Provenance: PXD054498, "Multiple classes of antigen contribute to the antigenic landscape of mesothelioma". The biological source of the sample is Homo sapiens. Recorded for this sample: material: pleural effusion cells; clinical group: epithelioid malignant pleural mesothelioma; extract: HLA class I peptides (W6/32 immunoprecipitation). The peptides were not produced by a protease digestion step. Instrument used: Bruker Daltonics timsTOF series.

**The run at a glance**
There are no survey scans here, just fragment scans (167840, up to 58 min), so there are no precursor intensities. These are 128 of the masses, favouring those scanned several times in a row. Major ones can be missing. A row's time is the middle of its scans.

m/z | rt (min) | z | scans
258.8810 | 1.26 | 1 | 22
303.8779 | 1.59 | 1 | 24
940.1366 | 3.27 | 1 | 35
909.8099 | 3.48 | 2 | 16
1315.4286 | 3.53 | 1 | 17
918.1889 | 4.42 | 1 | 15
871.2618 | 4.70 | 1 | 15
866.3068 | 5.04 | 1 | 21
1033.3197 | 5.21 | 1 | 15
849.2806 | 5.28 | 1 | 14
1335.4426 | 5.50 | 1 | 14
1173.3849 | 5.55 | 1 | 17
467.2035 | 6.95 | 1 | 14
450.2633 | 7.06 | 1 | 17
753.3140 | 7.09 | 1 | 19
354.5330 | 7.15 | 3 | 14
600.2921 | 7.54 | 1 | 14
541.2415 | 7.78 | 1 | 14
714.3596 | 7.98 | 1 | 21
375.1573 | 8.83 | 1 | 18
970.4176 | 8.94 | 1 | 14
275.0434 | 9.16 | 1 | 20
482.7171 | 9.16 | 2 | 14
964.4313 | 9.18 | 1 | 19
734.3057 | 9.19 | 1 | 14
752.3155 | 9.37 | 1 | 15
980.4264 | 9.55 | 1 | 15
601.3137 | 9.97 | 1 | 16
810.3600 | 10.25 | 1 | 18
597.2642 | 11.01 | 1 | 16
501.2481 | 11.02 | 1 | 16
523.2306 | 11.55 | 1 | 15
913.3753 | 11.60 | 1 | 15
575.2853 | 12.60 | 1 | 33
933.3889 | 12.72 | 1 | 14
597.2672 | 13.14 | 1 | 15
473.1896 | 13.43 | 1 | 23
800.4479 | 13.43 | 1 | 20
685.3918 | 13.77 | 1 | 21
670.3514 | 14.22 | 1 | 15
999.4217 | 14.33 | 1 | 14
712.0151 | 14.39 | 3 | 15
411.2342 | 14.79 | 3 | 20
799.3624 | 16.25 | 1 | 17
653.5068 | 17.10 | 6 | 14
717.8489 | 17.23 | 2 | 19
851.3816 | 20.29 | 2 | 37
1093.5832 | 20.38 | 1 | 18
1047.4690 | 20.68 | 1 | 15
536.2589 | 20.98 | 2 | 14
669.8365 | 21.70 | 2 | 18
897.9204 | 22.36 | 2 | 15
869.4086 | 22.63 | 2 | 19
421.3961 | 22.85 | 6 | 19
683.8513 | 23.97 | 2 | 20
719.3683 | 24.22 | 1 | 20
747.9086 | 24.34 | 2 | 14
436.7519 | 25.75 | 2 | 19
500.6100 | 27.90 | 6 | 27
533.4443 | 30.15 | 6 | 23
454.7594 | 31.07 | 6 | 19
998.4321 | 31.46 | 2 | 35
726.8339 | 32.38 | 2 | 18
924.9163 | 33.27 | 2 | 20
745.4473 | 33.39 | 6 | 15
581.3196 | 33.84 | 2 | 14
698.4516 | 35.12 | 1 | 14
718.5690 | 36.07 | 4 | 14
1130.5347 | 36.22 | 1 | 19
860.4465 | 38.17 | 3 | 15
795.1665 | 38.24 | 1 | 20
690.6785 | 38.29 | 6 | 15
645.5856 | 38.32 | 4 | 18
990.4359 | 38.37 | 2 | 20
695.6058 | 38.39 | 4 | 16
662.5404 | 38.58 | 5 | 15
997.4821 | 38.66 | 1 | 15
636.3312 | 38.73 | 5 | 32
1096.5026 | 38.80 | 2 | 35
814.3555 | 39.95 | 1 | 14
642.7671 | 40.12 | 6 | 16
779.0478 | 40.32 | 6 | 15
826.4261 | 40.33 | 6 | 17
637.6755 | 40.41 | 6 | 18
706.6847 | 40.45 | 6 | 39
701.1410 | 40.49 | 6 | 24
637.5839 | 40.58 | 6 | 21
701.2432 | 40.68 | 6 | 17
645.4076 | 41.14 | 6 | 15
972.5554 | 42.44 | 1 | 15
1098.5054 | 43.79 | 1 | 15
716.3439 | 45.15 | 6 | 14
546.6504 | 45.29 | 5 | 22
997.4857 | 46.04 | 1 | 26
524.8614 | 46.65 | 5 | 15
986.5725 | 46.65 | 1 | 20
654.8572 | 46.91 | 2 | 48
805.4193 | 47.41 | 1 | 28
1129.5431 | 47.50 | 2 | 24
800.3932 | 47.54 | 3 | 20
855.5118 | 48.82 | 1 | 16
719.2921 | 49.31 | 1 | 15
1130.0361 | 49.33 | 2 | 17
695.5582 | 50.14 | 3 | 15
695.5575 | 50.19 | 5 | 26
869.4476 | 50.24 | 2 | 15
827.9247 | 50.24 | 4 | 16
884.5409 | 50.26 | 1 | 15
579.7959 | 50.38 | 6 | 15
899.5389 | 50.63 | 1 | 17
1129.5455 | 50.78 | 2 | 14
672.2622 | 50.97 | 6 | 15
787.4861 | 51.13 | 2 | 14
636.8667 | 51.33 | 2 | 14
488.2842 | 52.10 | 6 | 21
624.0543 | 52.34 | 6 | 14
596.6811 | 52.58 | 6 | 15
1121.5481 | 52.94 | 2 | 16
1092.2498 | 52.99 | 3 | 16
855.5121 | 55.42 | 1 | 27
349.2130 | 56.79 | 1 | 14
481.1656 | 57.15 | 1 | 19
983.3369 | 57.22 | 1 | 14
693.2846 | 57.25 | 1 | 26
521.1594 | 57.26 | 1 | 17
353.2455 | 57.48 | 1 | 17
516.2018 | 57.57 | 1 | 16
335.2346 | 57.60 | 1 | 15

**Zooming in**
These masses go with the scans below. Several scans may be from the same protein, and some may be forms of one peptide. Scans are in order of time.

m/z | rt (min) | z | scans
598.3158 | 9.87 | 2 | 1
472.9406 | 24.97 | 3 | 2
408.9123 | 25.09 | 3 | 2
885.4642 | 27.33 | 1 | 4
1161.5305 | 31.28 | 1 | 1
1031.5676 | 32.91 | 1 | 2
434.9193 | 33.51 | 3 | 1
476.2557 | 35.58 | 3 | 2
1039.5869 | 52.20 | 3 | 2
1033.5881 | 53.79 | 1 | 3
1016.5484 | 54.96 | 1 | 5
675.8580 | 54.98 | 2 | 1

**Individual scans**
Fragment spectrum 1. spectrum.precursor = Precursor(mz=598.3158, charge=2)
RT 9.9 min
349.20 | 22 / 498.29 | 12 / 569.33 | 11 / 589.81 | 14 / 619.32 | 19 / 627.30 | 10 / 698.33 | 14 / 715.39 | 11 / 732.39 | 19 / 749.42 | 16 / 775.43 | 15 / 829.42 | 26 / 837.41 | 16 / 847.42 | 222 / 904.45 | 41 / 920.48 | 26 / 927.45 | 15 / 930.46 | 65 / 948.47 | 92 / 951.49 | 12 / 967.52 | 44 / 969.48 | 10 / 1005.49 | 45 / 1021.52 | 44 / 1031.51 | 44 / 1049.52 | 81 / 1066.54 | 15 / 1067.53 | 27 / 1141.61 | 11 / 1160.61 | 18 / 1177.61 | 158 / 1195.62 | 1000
Likeliest peptide: EVIRAYDTTK
Estimated probability: 99%
Peak labels: [(1195.62, "precursor"), (847.42, "b7"), (948.47, "b8"), (1049.52, "b9"), (930.46, "b8-H2O"), (967.52, "y8"), (1021.52, "a9"), (1031.51, "b9-H2O"), (920.48, "a8"), (829.42, "b7-H2O"), (349.20, "y3"), (732.39, "b6"), (837.41, "y7-NH3"), (1066.54, "y9"), (698.33, "y6"), (589.81, "precursor-NH3(2+)"), (498.29, "b4"), (569.33, "b5"), (715.39, "b6-NH3"), (627.30, "y5")]

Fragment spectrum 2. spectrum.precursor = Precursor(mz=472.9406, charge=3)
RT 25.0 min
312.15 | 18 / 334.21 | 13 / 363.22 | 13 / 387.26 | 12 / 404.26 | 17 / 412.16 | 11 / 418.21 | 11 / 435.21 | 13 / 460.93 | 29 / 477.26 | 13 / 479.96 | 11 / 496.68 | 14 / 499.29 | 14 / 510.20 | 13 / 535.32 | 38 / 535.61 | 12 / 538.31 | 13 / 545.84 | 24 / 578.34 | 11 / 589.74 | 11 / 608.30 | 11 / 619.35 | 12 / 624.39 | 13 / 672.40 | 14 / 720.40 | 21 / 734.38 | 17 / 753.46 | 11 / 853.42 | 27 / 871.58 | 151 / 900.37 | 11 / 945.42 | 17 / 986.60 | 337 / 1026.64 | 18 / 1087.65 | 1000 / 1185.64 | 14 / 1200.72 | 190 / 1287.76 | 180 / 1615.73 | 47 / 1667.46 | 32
Likeliest peptide: ESITDVLVRTKR
Estimated probability: 99%
Peak labels: [(1087.65, "y9"), (986.60, "y8"), (1200.72, "y10"), (1287.76, "y11"), (871.58, "y7"), (535.32, "y9-H2O(2+)"), (312.15, "b3-H2O"), (404.26, "y3"), (363.22, "y9(3+)")]

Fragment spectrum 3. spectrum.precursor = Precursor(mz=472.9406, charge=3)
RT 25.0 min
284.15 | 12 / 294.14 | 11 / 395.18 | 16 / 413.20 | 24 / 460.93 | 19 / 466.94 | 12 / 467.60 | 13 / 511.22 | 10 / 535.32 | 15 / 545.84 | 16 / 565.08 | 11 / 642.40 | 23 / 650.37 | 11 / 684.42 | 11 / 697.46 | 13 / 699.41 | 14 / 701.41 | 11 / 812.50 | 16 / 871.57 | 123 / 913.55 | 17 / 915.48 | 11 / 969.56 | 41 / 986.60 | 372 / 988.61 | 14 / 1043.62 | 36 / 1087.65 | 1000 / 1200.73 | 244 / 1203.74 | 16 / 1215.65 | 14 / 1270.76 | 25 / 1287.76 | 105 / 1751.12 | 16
Same precursor as scan 2 and at about the same time. Recurring here: scan 2's y7, y8, y9, y10 and y11.
Likeliest peptide: ESITDVLVRTKR
Estimated probability: 90%
Peak labels: [(1087.65, "y9"), (986.60, "y8"), (1200.73, "y10"), (871.57, "y7"), (1287.76, "y11"), (413.20, "b4-H2O"), (642.40, "y5-NH3"), (535.32, "y9-H2O(2+)"), (466.94, "precursor-H2O(3+)")]

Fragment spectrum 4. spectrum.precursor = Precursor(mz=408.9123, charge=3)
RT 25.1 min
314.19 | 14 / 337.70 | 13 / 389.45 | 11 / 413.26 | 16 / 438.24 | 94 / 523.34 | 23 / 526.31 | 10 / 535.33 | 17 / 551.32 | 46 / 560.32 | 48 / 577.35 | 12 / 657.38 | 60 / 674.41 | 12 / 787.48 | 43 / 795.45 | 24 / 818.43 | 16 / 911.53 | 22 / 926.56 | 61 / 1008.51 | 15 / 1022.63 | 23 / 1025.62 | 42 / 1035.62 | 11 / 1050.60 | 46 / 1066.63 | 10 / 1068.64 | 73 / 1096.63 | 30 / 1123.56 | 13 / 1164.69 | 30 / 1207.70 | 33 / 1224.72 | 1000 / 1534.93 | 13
Likeliest peptide: no confident match

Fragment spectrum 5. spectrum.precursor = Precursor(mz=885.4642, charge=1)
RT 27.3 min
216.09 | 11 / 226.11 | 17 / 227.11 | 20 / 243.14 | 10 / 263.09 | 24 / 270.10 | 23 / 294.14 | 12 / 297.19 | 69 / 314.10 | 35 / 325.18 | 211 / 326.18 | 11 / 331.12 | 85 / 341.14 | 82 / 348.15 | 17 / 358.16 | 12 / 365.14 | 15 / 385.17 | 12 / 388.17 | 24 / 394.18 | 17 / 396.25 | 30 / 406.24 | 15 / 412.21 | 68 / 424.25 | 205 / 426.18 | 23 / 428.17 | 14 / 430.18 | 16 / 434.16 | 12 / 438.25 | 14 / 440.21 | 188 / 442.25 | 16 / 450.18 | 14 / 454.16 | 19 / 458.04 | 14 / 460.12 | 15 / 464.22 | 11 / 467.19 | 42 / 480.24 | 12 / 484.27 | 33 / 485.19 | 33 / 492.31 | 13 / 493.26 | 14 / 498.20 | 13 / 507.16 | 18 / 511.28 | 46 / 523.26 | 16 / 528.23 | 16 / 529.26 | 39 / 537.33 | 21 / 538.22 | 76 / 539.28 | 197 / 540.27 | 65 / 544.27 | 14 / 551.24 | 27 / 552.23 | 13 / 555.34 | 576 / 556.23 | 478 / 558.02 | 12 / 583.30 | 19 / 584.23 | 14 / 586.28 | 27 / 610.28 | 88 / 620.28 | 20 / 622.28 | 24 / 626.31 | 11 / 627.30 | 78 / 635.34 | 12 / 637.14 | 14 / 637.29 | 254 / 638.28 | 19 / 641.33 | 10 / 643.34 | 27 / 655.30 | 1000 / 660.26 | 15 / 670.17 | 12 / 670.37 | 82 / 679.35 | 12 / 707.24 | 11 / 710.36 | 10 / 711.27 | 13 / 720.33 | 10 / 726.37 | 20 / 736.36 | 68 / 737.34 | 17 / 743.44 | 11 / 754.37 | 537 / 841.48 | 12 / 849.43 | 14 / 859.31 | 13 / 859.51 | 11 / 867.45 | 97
Likeliest peptide: SQDPGAVVL
Estimated probability: 99%
Peak labels: [(655.30, "b7"), (555.34, "y6"), (754.37, "b8"), (556.23, "b6"), (637.29, "b7-H2O"), (325.18, "int(PGAV)"), (424.25, "int(PGAVV)"), (867.45, "precursor-H2O"), (331.12, "b3"), (341.14, "int(QDP)"), (670.37, "y7"), (627.30, "a7"), (538.22, "b6-H2O"), (736.36, "b8-H2O"), (467.19, "b5-H2O"), (485.19, "b5"), (270.10, "int(DPG)"), (726.37, "a8"), (638.28, "b7-NH3"), (226.11, "int(PGA)"), (737.34, "b8-NH3"), (528.23, "a6"), (428.17, "b4"), (326.18, "int(PGAV)+i"), (216.09, "b2")]

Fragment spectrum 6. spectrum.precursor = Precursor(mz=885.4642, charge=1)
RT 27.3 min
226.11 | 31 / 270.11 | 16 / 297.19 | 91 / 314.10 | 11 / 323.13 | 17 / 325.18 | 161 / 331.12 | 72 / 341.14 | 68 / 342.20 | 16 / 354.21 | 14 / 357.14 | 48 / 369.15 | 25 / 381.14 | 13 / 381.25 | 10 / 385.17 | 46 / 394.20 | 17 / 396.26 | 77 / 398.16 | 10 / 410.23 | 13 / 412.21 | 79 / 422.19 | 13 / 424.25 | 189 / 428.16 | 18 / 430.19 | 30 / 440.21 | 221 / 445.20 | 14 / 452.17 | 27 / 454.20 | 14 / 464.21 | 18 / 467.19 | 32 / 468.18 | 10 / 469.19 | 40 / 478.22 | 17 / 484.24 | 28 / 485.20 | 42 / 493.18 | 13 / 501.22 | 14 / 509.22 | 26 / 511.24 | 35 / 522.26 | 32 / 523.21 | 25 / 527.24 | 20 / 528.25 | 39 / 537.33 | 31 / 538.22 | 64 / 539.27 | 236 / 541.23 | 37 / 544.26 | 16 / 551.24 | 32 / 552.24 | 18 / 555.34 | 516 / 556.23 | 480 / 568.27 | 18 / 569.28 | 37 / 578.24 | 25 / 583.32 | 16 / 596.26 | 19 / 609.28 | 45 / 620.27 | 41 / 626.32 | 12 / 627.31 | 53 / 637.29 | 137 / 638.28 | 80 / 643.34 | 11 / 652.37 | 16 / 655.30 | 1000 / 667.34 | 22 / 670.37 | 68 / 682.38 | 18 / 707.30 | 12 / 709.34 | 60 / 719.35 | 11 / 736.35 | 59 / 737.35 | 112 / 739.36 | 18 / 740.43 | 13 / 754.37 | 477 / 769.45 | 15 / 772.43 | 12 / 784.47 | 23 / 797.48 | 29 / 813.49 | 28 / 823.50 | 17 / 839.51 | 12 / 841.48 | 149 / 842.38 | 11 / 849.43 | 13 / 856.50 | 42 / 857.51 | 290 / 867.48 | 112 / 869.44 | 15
Same precursor as scan 5 and at about the same time. Shared peaks include that scan's b3, b5, b6, b7, b8, y6 and y7.
Likeliest peptide: SQDPGAVVL
Estimated probability: 99%
Peak labels: [(655.30, "b7"), (555.34, "y6"), (556.23, "b6"), (754.37, "b8"), (424.25, "int(PGAVV)"), (325.18, "int(PGAV)"), (637.29, "b7-H2O"), (737.35, "b8-NH3"), (638.28, "b7-NH3"), (331.12, "b3"), (670.37, "y7"), (341.14, "int(QDP)"), (538.22, "b6-H2O"), (736.35, "b8-H2O"), (627.31, "a7"), (485.20, "b5"), (467.19, "b5-H2O"), (226.11, "int(PGA)"), (270.11, "int(DPG)"), (652.37, "y7-H2O"), (398.16, "int(QDPG)"), (468.18, "b5-NH3")]

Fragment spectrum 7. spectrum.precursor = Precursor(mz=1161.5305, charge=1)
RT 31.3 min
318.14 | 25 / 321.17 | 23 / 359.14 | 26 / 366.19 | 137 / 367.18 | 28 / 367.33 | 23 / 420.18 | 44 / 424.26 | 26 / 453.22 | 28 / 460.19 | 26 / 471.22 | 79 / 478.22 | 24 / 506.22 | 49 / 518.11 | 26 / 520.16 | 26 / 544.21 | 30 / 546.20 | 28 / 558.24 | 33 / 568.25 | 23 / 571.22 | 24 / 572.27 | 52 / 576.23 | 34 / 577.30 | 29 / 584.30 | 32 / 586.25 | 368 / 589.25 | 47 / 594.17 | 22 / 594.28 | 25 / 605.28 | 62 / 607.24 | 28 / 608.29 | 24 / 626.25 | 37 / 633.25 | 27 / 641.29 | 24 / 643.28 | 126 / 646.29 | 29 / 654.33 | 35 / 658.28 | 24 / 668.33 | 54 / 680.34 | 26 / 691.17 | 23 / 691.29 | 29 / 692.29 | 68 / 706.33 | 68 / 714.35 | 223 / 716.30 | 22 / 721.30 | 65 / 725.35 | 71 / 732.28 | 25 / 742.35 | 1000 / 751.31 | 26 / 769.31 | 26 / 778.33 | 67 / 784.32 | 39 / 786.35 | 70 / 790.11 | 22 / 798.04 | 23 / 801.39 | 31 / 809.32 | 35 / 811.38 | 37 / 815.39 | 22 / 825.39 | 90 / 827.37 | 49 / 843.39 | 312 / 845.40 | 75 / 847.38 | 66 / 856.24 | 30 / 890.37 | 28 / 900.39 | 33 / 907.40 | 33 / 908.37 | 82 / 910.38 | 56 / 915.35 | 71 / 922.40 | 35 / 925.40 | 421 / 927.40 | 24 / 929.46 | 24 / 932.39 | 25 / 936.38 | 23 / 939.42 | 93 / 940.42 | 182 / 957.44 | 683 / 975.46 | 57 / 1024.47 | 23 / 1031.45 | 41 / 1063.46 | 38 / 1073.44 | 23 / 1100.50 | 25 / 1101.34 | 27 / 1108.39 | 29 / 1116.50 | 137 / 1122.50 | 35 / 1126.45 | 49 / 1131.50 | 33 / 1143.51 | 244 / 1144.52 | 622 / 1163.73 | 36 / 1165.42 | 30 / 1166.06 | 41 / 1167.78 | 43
Likeliest peptide: HVFSDGVTNW
Estimated probability: 99%
Peak labels: [(742.35, "b7"), (957.44, "b9"), (1144.52, "precursor-NH3"), (925.40, "y8"), (586.25, "b5"), (843.39, "b8"), (1143.51, "precursor-H2O"), (714.35, "a7"), (940.42, "b9-NH3"), (643.28, "b6"), (939.42, "b9-H2O"), (825.39, "b8-H2O"), (908.37, "y8-NH3"), (471.22, "b4"), (778.33, "y7"), (420.18, "y3"), (907.40, "y8-H2O"), (691.29, "y6"), (568.25, "b5-H2O"), (1024.47, "y9"), (815.39, "a8")]

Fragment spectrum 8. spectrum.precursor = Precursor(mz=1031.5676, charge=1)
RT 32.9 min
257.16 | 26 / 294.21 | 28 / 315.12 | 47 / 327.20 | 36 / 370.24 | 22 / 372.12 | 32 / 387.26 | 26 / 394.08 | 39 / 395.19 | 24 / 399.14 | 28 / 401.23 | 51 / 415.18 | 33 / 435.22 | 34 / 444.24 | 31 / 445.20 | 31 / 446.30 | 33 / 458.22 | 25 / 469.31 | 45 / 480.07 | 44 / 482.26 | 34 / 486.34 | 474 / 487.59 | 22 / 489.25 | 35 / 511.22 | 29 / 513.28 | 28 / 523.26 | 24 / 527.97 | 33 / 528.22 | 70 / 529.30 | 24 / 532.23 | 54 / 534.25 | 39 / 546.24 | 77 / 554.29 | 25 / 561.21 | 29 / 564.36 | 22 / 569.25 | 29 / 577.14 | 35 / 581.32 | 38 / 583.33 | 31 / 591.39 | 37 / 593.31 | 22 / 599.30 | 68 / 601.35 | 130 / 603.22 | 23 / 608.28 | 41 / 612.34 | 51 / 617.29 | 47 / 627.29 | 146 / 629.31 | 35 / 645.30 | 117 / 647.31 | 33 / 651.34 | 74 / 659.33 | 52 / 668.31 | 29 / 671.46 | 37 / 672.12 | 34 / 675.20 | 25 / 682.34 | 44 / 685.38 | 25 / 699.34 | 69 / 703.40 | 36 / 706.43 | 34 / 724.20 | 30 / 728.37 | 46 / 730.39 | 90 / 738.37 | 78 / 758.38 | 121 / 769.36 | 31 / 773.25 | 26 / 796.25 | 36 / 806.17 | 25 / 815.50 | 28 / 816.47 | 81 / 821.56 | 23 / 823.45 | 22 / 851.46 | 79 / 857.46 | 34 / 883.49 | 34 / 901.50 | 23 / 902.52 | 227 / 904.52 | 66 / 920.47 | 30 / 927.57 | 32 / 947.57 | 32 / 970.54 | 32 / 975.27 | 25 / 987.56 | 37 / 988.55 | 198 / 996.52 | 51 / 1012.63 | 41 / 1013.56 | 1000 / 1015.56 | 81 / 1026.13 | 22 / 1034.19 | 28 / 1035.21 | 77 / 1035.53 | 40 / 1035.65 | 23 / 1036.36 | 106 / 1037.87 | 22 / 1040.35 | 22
Against scan 2, this peptide measures about 385.24 Da lighter. Moved by the same mass: scan 2's y7 to 486.34 (y4 here), y8 to 601.35 (y5 here), y10 to 815.50 (y7 here), y11 to 902.52 (y8 here).
Likeliest peptide: ESITDVLVR
Estimated probability: 99%
Peak labels: [(1013.56, "precursor-H2O"), (486.34, "y4"), (902.52, "y8"), (627.29, "b6-H2O"), (601.35, "y5"), (758.38, "b7"), (645.30, "b6"), (730.39, "a7"), (546.24, "b5"), (528.22, "b5-H2O"), (469.31, "y4-NH3"), (857.46, "b8"), (583.33, "y5-H2O"), (815.50, "y7"), (387.26, "y3"), (685.38, "y6-NH3")]

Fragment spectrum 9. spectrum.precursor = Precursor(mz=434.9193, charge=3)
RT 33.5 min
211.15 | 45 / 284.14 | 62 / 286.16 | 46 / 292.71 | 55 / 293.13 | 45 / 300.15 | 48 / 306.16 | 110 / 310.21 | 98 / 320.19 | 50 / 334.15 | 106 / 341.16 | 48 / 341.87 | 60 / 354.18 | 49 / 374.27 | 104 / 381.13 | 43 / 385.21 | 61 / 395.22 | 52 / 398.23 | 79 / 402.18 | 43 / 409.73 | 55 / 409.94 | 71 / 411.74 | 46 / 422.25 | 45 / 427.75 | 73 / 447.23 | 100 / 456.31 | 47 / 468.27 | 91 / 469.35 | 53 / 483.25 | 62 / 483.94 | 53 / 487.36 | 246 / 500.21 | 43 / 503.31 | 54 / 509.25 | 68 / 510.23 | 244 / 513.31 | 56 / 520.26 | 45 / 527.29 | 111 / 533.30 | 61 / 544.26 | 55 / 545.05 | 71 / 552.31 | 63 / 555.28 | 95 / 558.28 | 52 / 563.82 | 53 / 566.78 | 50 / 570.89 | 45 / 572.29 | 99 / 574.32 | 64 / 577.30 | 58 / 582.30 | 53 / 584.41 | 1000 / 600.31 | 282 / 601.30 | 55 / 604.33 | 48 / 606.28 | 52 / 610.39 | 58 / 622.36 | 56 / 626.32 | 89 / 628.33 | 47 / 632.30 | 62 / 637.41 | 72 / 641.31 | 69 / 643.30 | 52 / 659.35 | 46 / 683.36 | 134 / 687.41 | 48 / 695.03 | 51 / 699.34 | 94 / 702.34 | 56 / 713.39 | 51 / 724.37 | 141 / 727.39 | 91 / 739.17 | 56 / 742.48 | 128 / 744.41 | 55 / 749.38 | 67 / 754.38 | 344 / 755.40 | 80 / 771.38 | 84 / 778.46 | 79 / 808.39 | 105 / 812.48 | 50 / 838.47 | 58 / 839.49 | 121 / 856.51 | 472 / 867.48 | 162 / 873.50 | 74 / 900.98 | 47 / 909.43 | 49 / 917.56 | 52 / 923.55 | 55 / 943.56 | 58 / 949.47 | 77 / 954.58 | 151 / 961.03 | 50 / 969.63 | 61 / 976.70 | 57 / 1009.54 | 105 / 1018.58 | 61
Likeliest peptide: FWINGTPLVKK
Estimated probability: 99%
Peak labels: [(584.41, "y5"), (856.51, "y8"), (487.36, "y4"), (742.48, "y7"), (839.49, "y8-NH3"), (306.16, "a2"), (334.15, "b2"), (374.27, "y3"), (447.23, "b3"), (310.21, "int(PLV)"), (969.63, "y9"), (838.47, "y8-H2O"), (292.71, "y5(2+)"), (544.26, "b4-NH3")]

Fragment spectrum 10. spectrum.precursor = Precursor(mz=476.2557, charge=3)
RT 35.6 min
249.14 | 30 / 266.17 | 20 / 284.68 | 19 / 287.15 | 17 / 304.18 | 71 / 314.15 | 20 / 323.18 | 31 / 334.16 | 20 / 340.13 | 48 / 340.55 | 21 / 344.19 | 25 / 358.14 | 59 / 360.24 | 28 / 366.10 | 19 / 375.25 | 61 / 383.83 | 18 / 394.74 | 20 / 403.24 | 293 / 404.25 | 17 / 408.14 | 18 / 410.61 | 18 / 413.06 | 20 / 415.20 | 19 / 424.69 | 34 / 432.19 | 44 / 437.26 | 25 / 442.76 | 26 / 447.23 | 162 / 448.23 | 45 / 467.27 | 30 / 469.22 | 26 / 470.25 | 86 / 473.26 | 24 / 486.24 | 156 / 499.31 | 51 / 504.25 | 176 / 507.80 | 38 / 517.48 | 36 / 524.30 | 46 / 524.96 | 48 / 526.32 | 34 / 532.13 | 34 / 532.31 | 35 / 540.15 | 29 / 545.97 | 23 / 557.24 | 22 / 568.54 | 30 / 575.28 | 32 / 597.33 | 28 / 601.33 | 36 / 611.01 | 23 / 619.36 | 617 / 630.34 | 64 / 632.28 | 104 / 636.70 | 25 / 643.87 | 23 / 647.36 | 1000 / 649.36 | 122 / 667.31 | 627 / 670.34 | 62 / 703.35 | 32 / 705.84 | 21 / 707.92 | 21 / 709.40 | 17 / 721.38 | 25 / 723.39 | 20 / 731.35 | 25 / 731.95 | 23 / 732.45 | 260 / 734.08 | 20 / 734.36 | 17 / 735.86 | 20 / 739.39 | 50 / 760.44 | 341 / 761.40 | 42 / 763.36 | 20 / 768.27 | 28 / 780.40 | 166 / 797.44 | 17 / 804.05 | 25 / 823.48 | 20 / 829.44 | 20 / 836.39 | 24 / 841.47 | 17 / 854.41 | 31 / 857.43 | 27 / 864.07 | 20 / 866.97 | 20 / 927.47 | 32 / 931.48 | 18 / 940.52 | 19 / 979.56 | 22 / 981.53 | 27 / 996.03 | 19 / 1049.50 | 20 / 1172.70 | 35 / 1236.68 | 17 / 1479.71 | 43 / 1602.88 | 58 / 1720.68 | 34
Likeliest peptide: FRVPFIYGHKY
Estimated probability: 99%
Peak labels: [(647.36, "b5"), (667.31, "y5"), (619.36, "a5"), (760.44, "b6"), (403.24, "b3"), (732.45, "a6"), (504.25, "y4"), (780.40, "y6"), (447.23, "y3"), (486.24, "y4-H2O"), (470.25, "precursor-H2O(3+)"), (304.18, "b2"), (630.34, "b5-NH3"), (375.25, "a3"), (448.23, "y3+i"), (927.47, "y7"), (323.18, "int(GHK)"), (763.36, "y6-NH3"), (334.16, "y5(2+)"), (404.25, "b3+i"), (287.15, "b2-NH3")]

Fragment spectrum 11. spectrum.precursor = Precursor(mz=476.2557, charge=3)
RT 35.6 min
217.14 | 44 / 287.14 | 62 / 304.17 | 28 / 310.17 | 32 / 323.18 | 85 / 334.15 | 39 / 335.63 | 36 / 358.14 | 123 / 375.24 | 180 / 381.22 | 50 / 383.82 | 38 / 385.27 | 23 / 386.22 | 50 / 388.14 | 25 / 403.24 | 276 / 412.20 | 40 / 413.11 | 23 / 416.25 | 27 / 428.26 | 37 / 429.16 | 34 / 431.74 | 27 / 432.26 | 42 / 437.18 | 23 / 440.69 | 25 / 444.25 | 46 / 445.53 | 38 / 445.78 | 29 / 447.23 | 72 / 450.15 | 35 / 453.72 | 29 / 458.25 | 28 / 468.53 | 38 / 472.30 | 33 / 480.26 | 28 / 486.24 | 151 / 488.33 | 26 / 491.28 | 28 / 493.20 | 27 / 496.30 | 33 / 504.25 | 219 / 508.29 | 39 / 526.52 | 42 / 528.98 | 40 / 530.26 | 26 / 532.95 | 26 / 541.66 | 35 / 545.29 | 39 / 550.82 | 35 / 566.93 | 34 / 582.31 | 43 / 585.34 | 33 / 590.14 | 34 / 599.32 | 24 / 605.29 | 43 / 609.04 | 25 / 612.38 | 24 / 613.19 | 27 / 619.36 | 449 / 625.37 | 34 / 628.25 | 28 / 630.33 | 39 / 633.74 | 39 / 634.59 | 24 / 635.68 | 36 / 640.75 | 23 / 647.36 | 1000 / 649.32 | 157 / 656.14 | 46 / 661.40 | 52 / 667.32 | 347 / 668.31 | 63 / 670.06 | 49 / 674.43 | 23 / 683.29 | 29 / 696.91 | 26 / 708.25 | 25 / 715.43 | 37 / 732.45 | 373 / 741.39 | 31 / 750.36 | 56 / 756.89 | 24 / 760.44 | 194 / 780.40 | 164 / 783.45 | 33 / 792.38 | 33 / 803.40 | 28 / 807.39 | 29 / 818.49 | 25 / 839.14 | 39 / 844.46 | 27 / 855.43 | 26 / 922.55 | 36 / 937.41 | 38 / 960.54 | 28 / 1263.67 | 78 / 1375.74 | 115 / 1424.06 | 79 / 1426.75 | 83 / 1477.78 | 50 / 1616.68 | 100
The same precursor as scan 10 and at about the same time. The peaks in common include scan 10's b2, b3, b5, b6, y3, y4, y5 and y6.
Likeliest peptide: FRVPFIYGHKY
Estimated probability: 99%
Peak labels: [(647.36, "b5"), (619.36, "a5"), (732.45, "a6"), (667.32, "y5"), (403.24, "b3"), (504.25, "y4"), (760.44, "b6"), (375.24, "a3"), (780.40, "y6"), (486.24, "y4-H2O"), (323.18, "int(GHK)"), (1426.75, "precursor"), (447.23, "y3"), (668.31, "y5+i"), (386.22, "b3-NH3"), (630.33, "b5-NH3"), (310.17, "y2"), (304.17, "b2")]

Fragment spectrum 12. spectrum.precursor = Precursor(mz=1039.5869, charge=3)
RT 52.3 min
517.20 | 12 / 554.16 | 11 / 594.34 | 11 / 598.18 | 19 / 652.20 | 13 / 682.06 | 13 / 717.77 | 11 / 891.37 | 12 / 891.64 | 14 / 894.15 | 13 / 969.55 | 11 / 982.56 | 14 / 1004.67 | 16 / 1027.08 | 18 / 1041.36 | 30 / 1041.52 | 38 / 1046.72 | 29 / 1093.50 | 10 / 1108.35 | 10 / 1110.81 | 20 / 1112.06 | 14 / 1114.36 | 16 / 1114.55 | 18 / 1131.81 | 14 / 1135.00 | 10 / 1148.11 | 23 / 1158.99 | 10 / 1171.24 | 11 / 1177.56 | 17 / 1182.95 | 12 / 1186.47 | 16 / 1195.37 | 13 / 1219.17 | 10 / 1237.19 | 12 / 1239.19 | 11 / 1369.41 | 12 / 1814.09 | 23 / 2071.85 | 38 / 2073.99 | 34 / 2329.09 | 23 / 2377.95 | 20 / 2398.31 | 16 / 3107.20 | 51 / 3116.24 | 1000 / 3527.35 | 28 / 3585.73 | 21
Likeliest peptide: unknown

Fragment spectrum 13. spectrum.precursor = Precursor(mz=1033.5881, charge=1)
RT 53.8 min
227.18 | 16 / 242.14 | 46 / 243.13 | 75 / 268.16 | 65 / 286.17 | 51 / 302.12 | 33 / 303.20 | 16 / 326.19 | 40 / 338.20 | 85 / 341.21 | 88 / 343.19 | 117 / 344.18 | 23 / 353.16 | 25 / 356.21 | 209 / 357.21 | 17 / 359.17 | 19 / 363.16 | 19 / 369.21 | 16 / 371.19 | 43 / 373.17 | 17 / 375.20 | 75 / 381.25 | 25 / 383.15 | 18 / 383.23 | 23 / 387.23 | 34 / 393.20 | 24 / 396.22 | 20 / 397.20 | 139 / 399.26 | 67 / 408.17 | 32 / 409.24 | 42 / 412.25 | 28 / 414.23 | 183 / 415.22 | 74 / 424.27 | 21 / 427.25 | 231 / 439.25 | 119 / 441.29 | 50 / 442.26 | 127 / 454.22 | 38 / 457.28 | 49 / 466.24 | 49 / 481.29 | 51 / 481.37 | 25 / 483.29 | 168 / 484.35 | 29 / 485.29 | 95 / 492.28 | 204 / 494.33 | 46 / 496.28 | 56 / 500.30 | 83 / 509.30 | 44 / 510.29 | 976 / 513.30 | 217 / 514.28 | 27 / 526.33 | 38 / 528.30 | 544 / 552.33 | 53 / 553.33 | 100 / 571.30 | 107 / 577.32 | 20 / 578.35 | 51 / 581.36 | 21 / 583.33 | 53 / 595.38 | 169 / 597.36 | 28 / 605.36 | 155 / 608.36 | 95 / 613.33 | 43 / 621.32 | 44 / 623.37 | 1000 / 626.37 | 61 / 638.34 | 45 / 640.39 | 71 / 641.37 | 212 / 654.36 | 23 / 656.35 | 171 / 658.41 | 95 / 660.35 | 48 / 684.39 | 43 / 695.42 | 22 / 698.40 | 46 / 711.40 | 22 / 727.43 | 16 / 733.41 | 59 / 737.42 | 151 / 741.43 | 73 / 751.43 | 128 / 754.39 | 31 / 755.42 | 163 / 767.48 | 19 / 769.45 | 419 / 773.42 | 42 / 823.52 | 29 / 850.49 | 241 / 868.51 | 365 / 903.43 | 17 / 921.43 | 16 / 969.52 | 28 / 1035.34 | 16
Likeliest peptide: EIIATIQVF
Estimated probability: 99%
Peak labels: [(623.37, "b6-H2O"), (510.29, "b5-H2O"), (528.30, "b5"), (769.45, "b7"), (868.51, "b8"), (850.49, "b8-H2O"), (427.25, "b4"), (641.37, "b6"), (356.21, "b3"), (414.23, "int(ATIQ)"), (751.43, "b7-H2O"), (442.26, "int(TIQV)"), (343.19, "int(TIQ)"), (341.21, "int(IQV)"), (500.30, "a5"), (243.13, "b2"), (375.20, "y3-H2O"), (399.26, "a4"), (268.16, "int(IAT-H2O)"), (286.17, "int(IAT)"), (660.35, "y6-H2O"), (773.42, "y7-H2O"), (409.24, "b4-H2O"), (393.20, "y3"), (227.18, "int(II)")]

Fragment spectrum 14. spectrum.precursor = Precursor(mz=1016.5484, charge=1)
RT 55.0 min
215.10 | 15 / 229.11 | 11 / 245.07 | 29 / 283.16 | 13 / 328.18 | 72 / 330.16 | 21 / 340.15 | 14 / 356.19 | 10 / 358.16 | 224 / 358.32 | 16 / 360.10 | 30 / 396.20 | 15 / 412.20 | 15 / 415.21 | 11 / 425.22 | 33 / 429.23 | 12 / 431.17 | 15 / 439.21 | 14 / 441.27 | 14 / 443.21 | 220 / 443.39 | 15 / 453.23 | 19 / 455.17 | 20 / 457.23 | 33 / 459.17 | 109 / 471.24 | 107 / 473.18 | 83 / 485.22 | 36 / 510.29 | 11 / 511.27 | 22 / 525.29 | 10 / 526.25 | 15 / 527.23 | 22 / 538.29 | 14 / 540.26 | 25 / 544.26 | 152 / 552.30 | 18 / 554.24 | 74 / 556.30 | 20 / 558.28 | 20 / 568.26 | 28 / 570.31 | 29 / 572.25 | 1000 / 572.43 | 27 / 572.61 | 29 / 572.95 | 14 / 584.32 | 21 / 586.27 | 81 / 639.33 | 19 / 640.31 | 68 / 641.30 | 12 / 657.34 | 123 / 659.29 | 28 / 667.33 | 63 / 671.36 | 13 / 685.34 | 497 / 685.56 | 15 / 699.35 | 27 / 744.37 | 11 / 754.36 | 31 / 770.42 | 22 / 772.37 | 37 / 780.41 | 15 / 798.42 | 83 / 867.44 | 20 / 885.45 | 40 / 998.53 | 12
Likeliest peptide: LDELVSDLL
Estimated probability: 65%
Alternatives: DVIDEIISL 25%
Peak labels, assuming the first: [(358.16, "b3"), (657.34, "b6"), (471.24, "b4"), (885.45, "b8"), (772.37, "b7"), (754.36, "b7-H2O"), (570.31, "b5"), (770.42, "y7-H2O"), (330.16, "a3"), (867.44, "b8-H2O"), (639.33, "b6-H2O"), (453.23, "b4-H2O"), (552.30, "b5-H2O"), (998.53, "precursor-H2O"), (429.23, "y4-H2O"), (744.37, "a7"), (229.11, "b2")]

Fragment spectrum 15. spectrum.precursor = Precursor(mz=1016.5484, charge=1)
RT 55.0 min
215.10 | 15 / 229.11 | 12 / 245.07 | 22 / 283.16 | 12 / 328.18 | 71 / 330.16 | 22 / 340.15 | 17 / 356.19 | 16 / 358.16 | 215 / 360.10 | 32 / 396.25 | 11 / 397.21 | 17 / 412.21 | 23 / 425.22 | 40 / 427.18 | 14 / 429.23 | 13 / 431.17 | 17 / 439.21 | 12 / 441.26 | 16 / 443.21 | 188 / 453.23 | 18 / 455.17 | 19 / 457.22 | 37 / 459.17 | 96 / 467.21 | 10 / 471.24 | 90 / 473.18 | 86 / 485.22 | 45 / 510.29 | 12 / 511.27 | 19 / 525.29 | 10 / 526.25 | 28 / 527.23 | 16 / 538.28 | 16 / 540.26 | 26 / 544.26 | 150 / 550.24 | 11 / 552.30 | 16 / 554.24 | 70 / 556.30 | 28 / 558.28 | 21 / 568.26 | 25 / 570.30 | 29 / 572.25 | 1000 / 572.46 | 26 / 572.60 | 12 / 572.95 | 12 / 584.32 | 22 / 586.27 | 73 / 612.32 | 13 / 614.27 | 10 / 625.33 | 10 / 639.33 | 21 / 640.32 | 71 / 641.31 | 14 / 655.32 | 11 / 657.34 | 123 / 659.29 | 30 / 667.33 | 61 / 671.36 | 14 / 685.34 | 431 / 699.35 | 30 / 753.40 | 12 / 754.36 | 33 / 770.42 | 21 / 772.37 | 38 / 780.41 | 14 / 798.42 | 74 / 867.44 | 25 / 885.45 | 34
Likeliest peptide: LDELVSDLL
Estimated probability: 60%
Alternatives: DVIDEIISL 30%
Peak labels, assuming the first: [(358.16, "b3"), (657.34, "b6"), (471.24, "b4"), (772.37, "b7"), (885.45, "b8"), (754.36, "b7-H2O"), (570.30, "b5"), (867.44, "b8-H2O"), (330.16, "a3"), (770.42, "y7-H2O"), (639.33, "b6-H2O"), (453.23, "b4-H2O"), (552.30, "b5-H2O"), (429.23, "y4-H2O"), (229.11, "b2")]

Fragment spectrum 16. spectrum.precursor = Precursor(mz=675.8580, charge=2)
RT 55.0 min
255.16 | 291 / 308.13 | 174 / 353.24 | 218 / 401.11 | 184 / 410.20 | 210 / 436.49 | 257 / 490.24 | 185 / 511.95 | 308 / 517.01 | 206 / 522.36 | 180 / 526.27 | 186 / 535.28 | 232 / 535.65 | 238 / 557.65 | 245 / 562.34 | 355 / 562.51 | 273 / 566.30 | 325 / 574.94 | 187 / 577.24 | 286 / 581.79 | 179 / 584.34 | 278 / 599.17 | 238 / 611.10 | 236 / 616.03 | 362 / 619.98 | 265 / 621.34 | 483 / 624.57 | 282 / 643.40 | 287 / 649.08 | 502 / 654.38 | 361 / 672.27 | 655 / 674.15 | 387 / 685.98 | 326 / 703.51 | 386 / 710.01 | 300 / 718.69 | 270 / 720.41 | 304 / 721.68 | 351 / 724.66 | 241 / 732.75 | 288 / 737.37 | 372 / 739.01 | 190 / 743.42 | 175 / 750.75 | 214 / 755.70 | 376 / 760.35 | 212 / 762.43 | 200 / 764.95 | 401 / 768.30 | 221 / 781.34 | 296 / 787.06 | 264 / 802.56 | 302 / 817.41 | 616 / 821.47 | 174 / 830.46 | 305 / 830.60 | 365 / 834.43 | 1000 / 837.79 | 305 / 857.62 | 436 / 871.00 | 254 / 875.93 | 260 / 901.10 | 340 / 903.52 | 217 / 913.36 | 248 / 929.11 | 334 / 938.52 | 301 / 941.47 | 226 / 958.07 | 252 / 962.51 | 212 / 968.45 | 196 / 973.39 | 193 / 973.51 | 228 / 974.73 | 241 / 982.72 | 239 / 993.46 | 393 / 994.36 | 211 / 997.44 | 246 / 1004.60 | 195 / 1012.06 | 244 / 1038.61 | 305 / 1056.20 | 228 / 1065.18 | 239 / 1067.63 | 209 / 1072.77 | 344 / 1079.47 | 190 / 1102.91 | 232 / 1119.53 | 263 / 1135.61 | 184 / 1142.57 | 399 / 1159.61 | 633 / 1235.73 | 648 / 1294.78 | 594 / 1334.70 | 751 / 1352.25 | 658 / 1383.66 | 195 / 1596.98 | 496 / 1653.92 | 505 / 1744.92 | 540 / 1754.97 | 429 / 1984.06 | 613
Likeliest peptide: unidentified

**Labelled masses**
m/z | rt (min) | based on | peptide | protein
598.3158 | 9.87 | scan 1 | EVIRAYDTTK | ATP8A1 (or a close relative)
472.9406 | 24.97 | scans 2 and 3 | ESITDVLVRTKR | MCL1
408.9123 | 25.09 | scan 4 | unknown | -
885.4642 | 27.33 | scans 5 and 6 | SQDPGAVVL | ATP8A1
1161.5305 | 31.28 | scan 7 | HVFSDGVTNW | MCL1
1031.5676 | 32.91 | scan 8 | ESITDVLVR | MCL1
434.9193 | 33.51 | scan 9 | FWINGTPLVKK | APCS
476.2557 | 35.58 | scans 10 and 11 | FRVPFIYGHKY | TECR
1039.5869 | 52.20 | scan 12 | unknown | -
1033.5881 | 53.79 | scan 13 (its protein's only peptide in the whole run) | EIIATIQVF | FANCC (rests on one peptide)
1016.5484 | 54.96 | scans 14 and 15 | LDELVSDLL (uncertain) | -
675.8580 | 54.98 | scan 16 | unknown | -

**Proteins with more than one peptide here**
- Scans 1, 5 and 6: 2 peptides of Phospholipid-transporting ATPase IA (ATP8A1, Q9Y2Q0). These scans cover residues 1091-1099 and 1149-1158 of its 1164 residues. 1 of the peptides could also come from a close relative.
- Scans 2, 3, 7 and 8: 3 peptides of Induced myeloid leukemia cell differentiation protein Mcl-1 (MCL1, Q07820). These scans cover residues 252-261 and 292-303 of its 350 residues.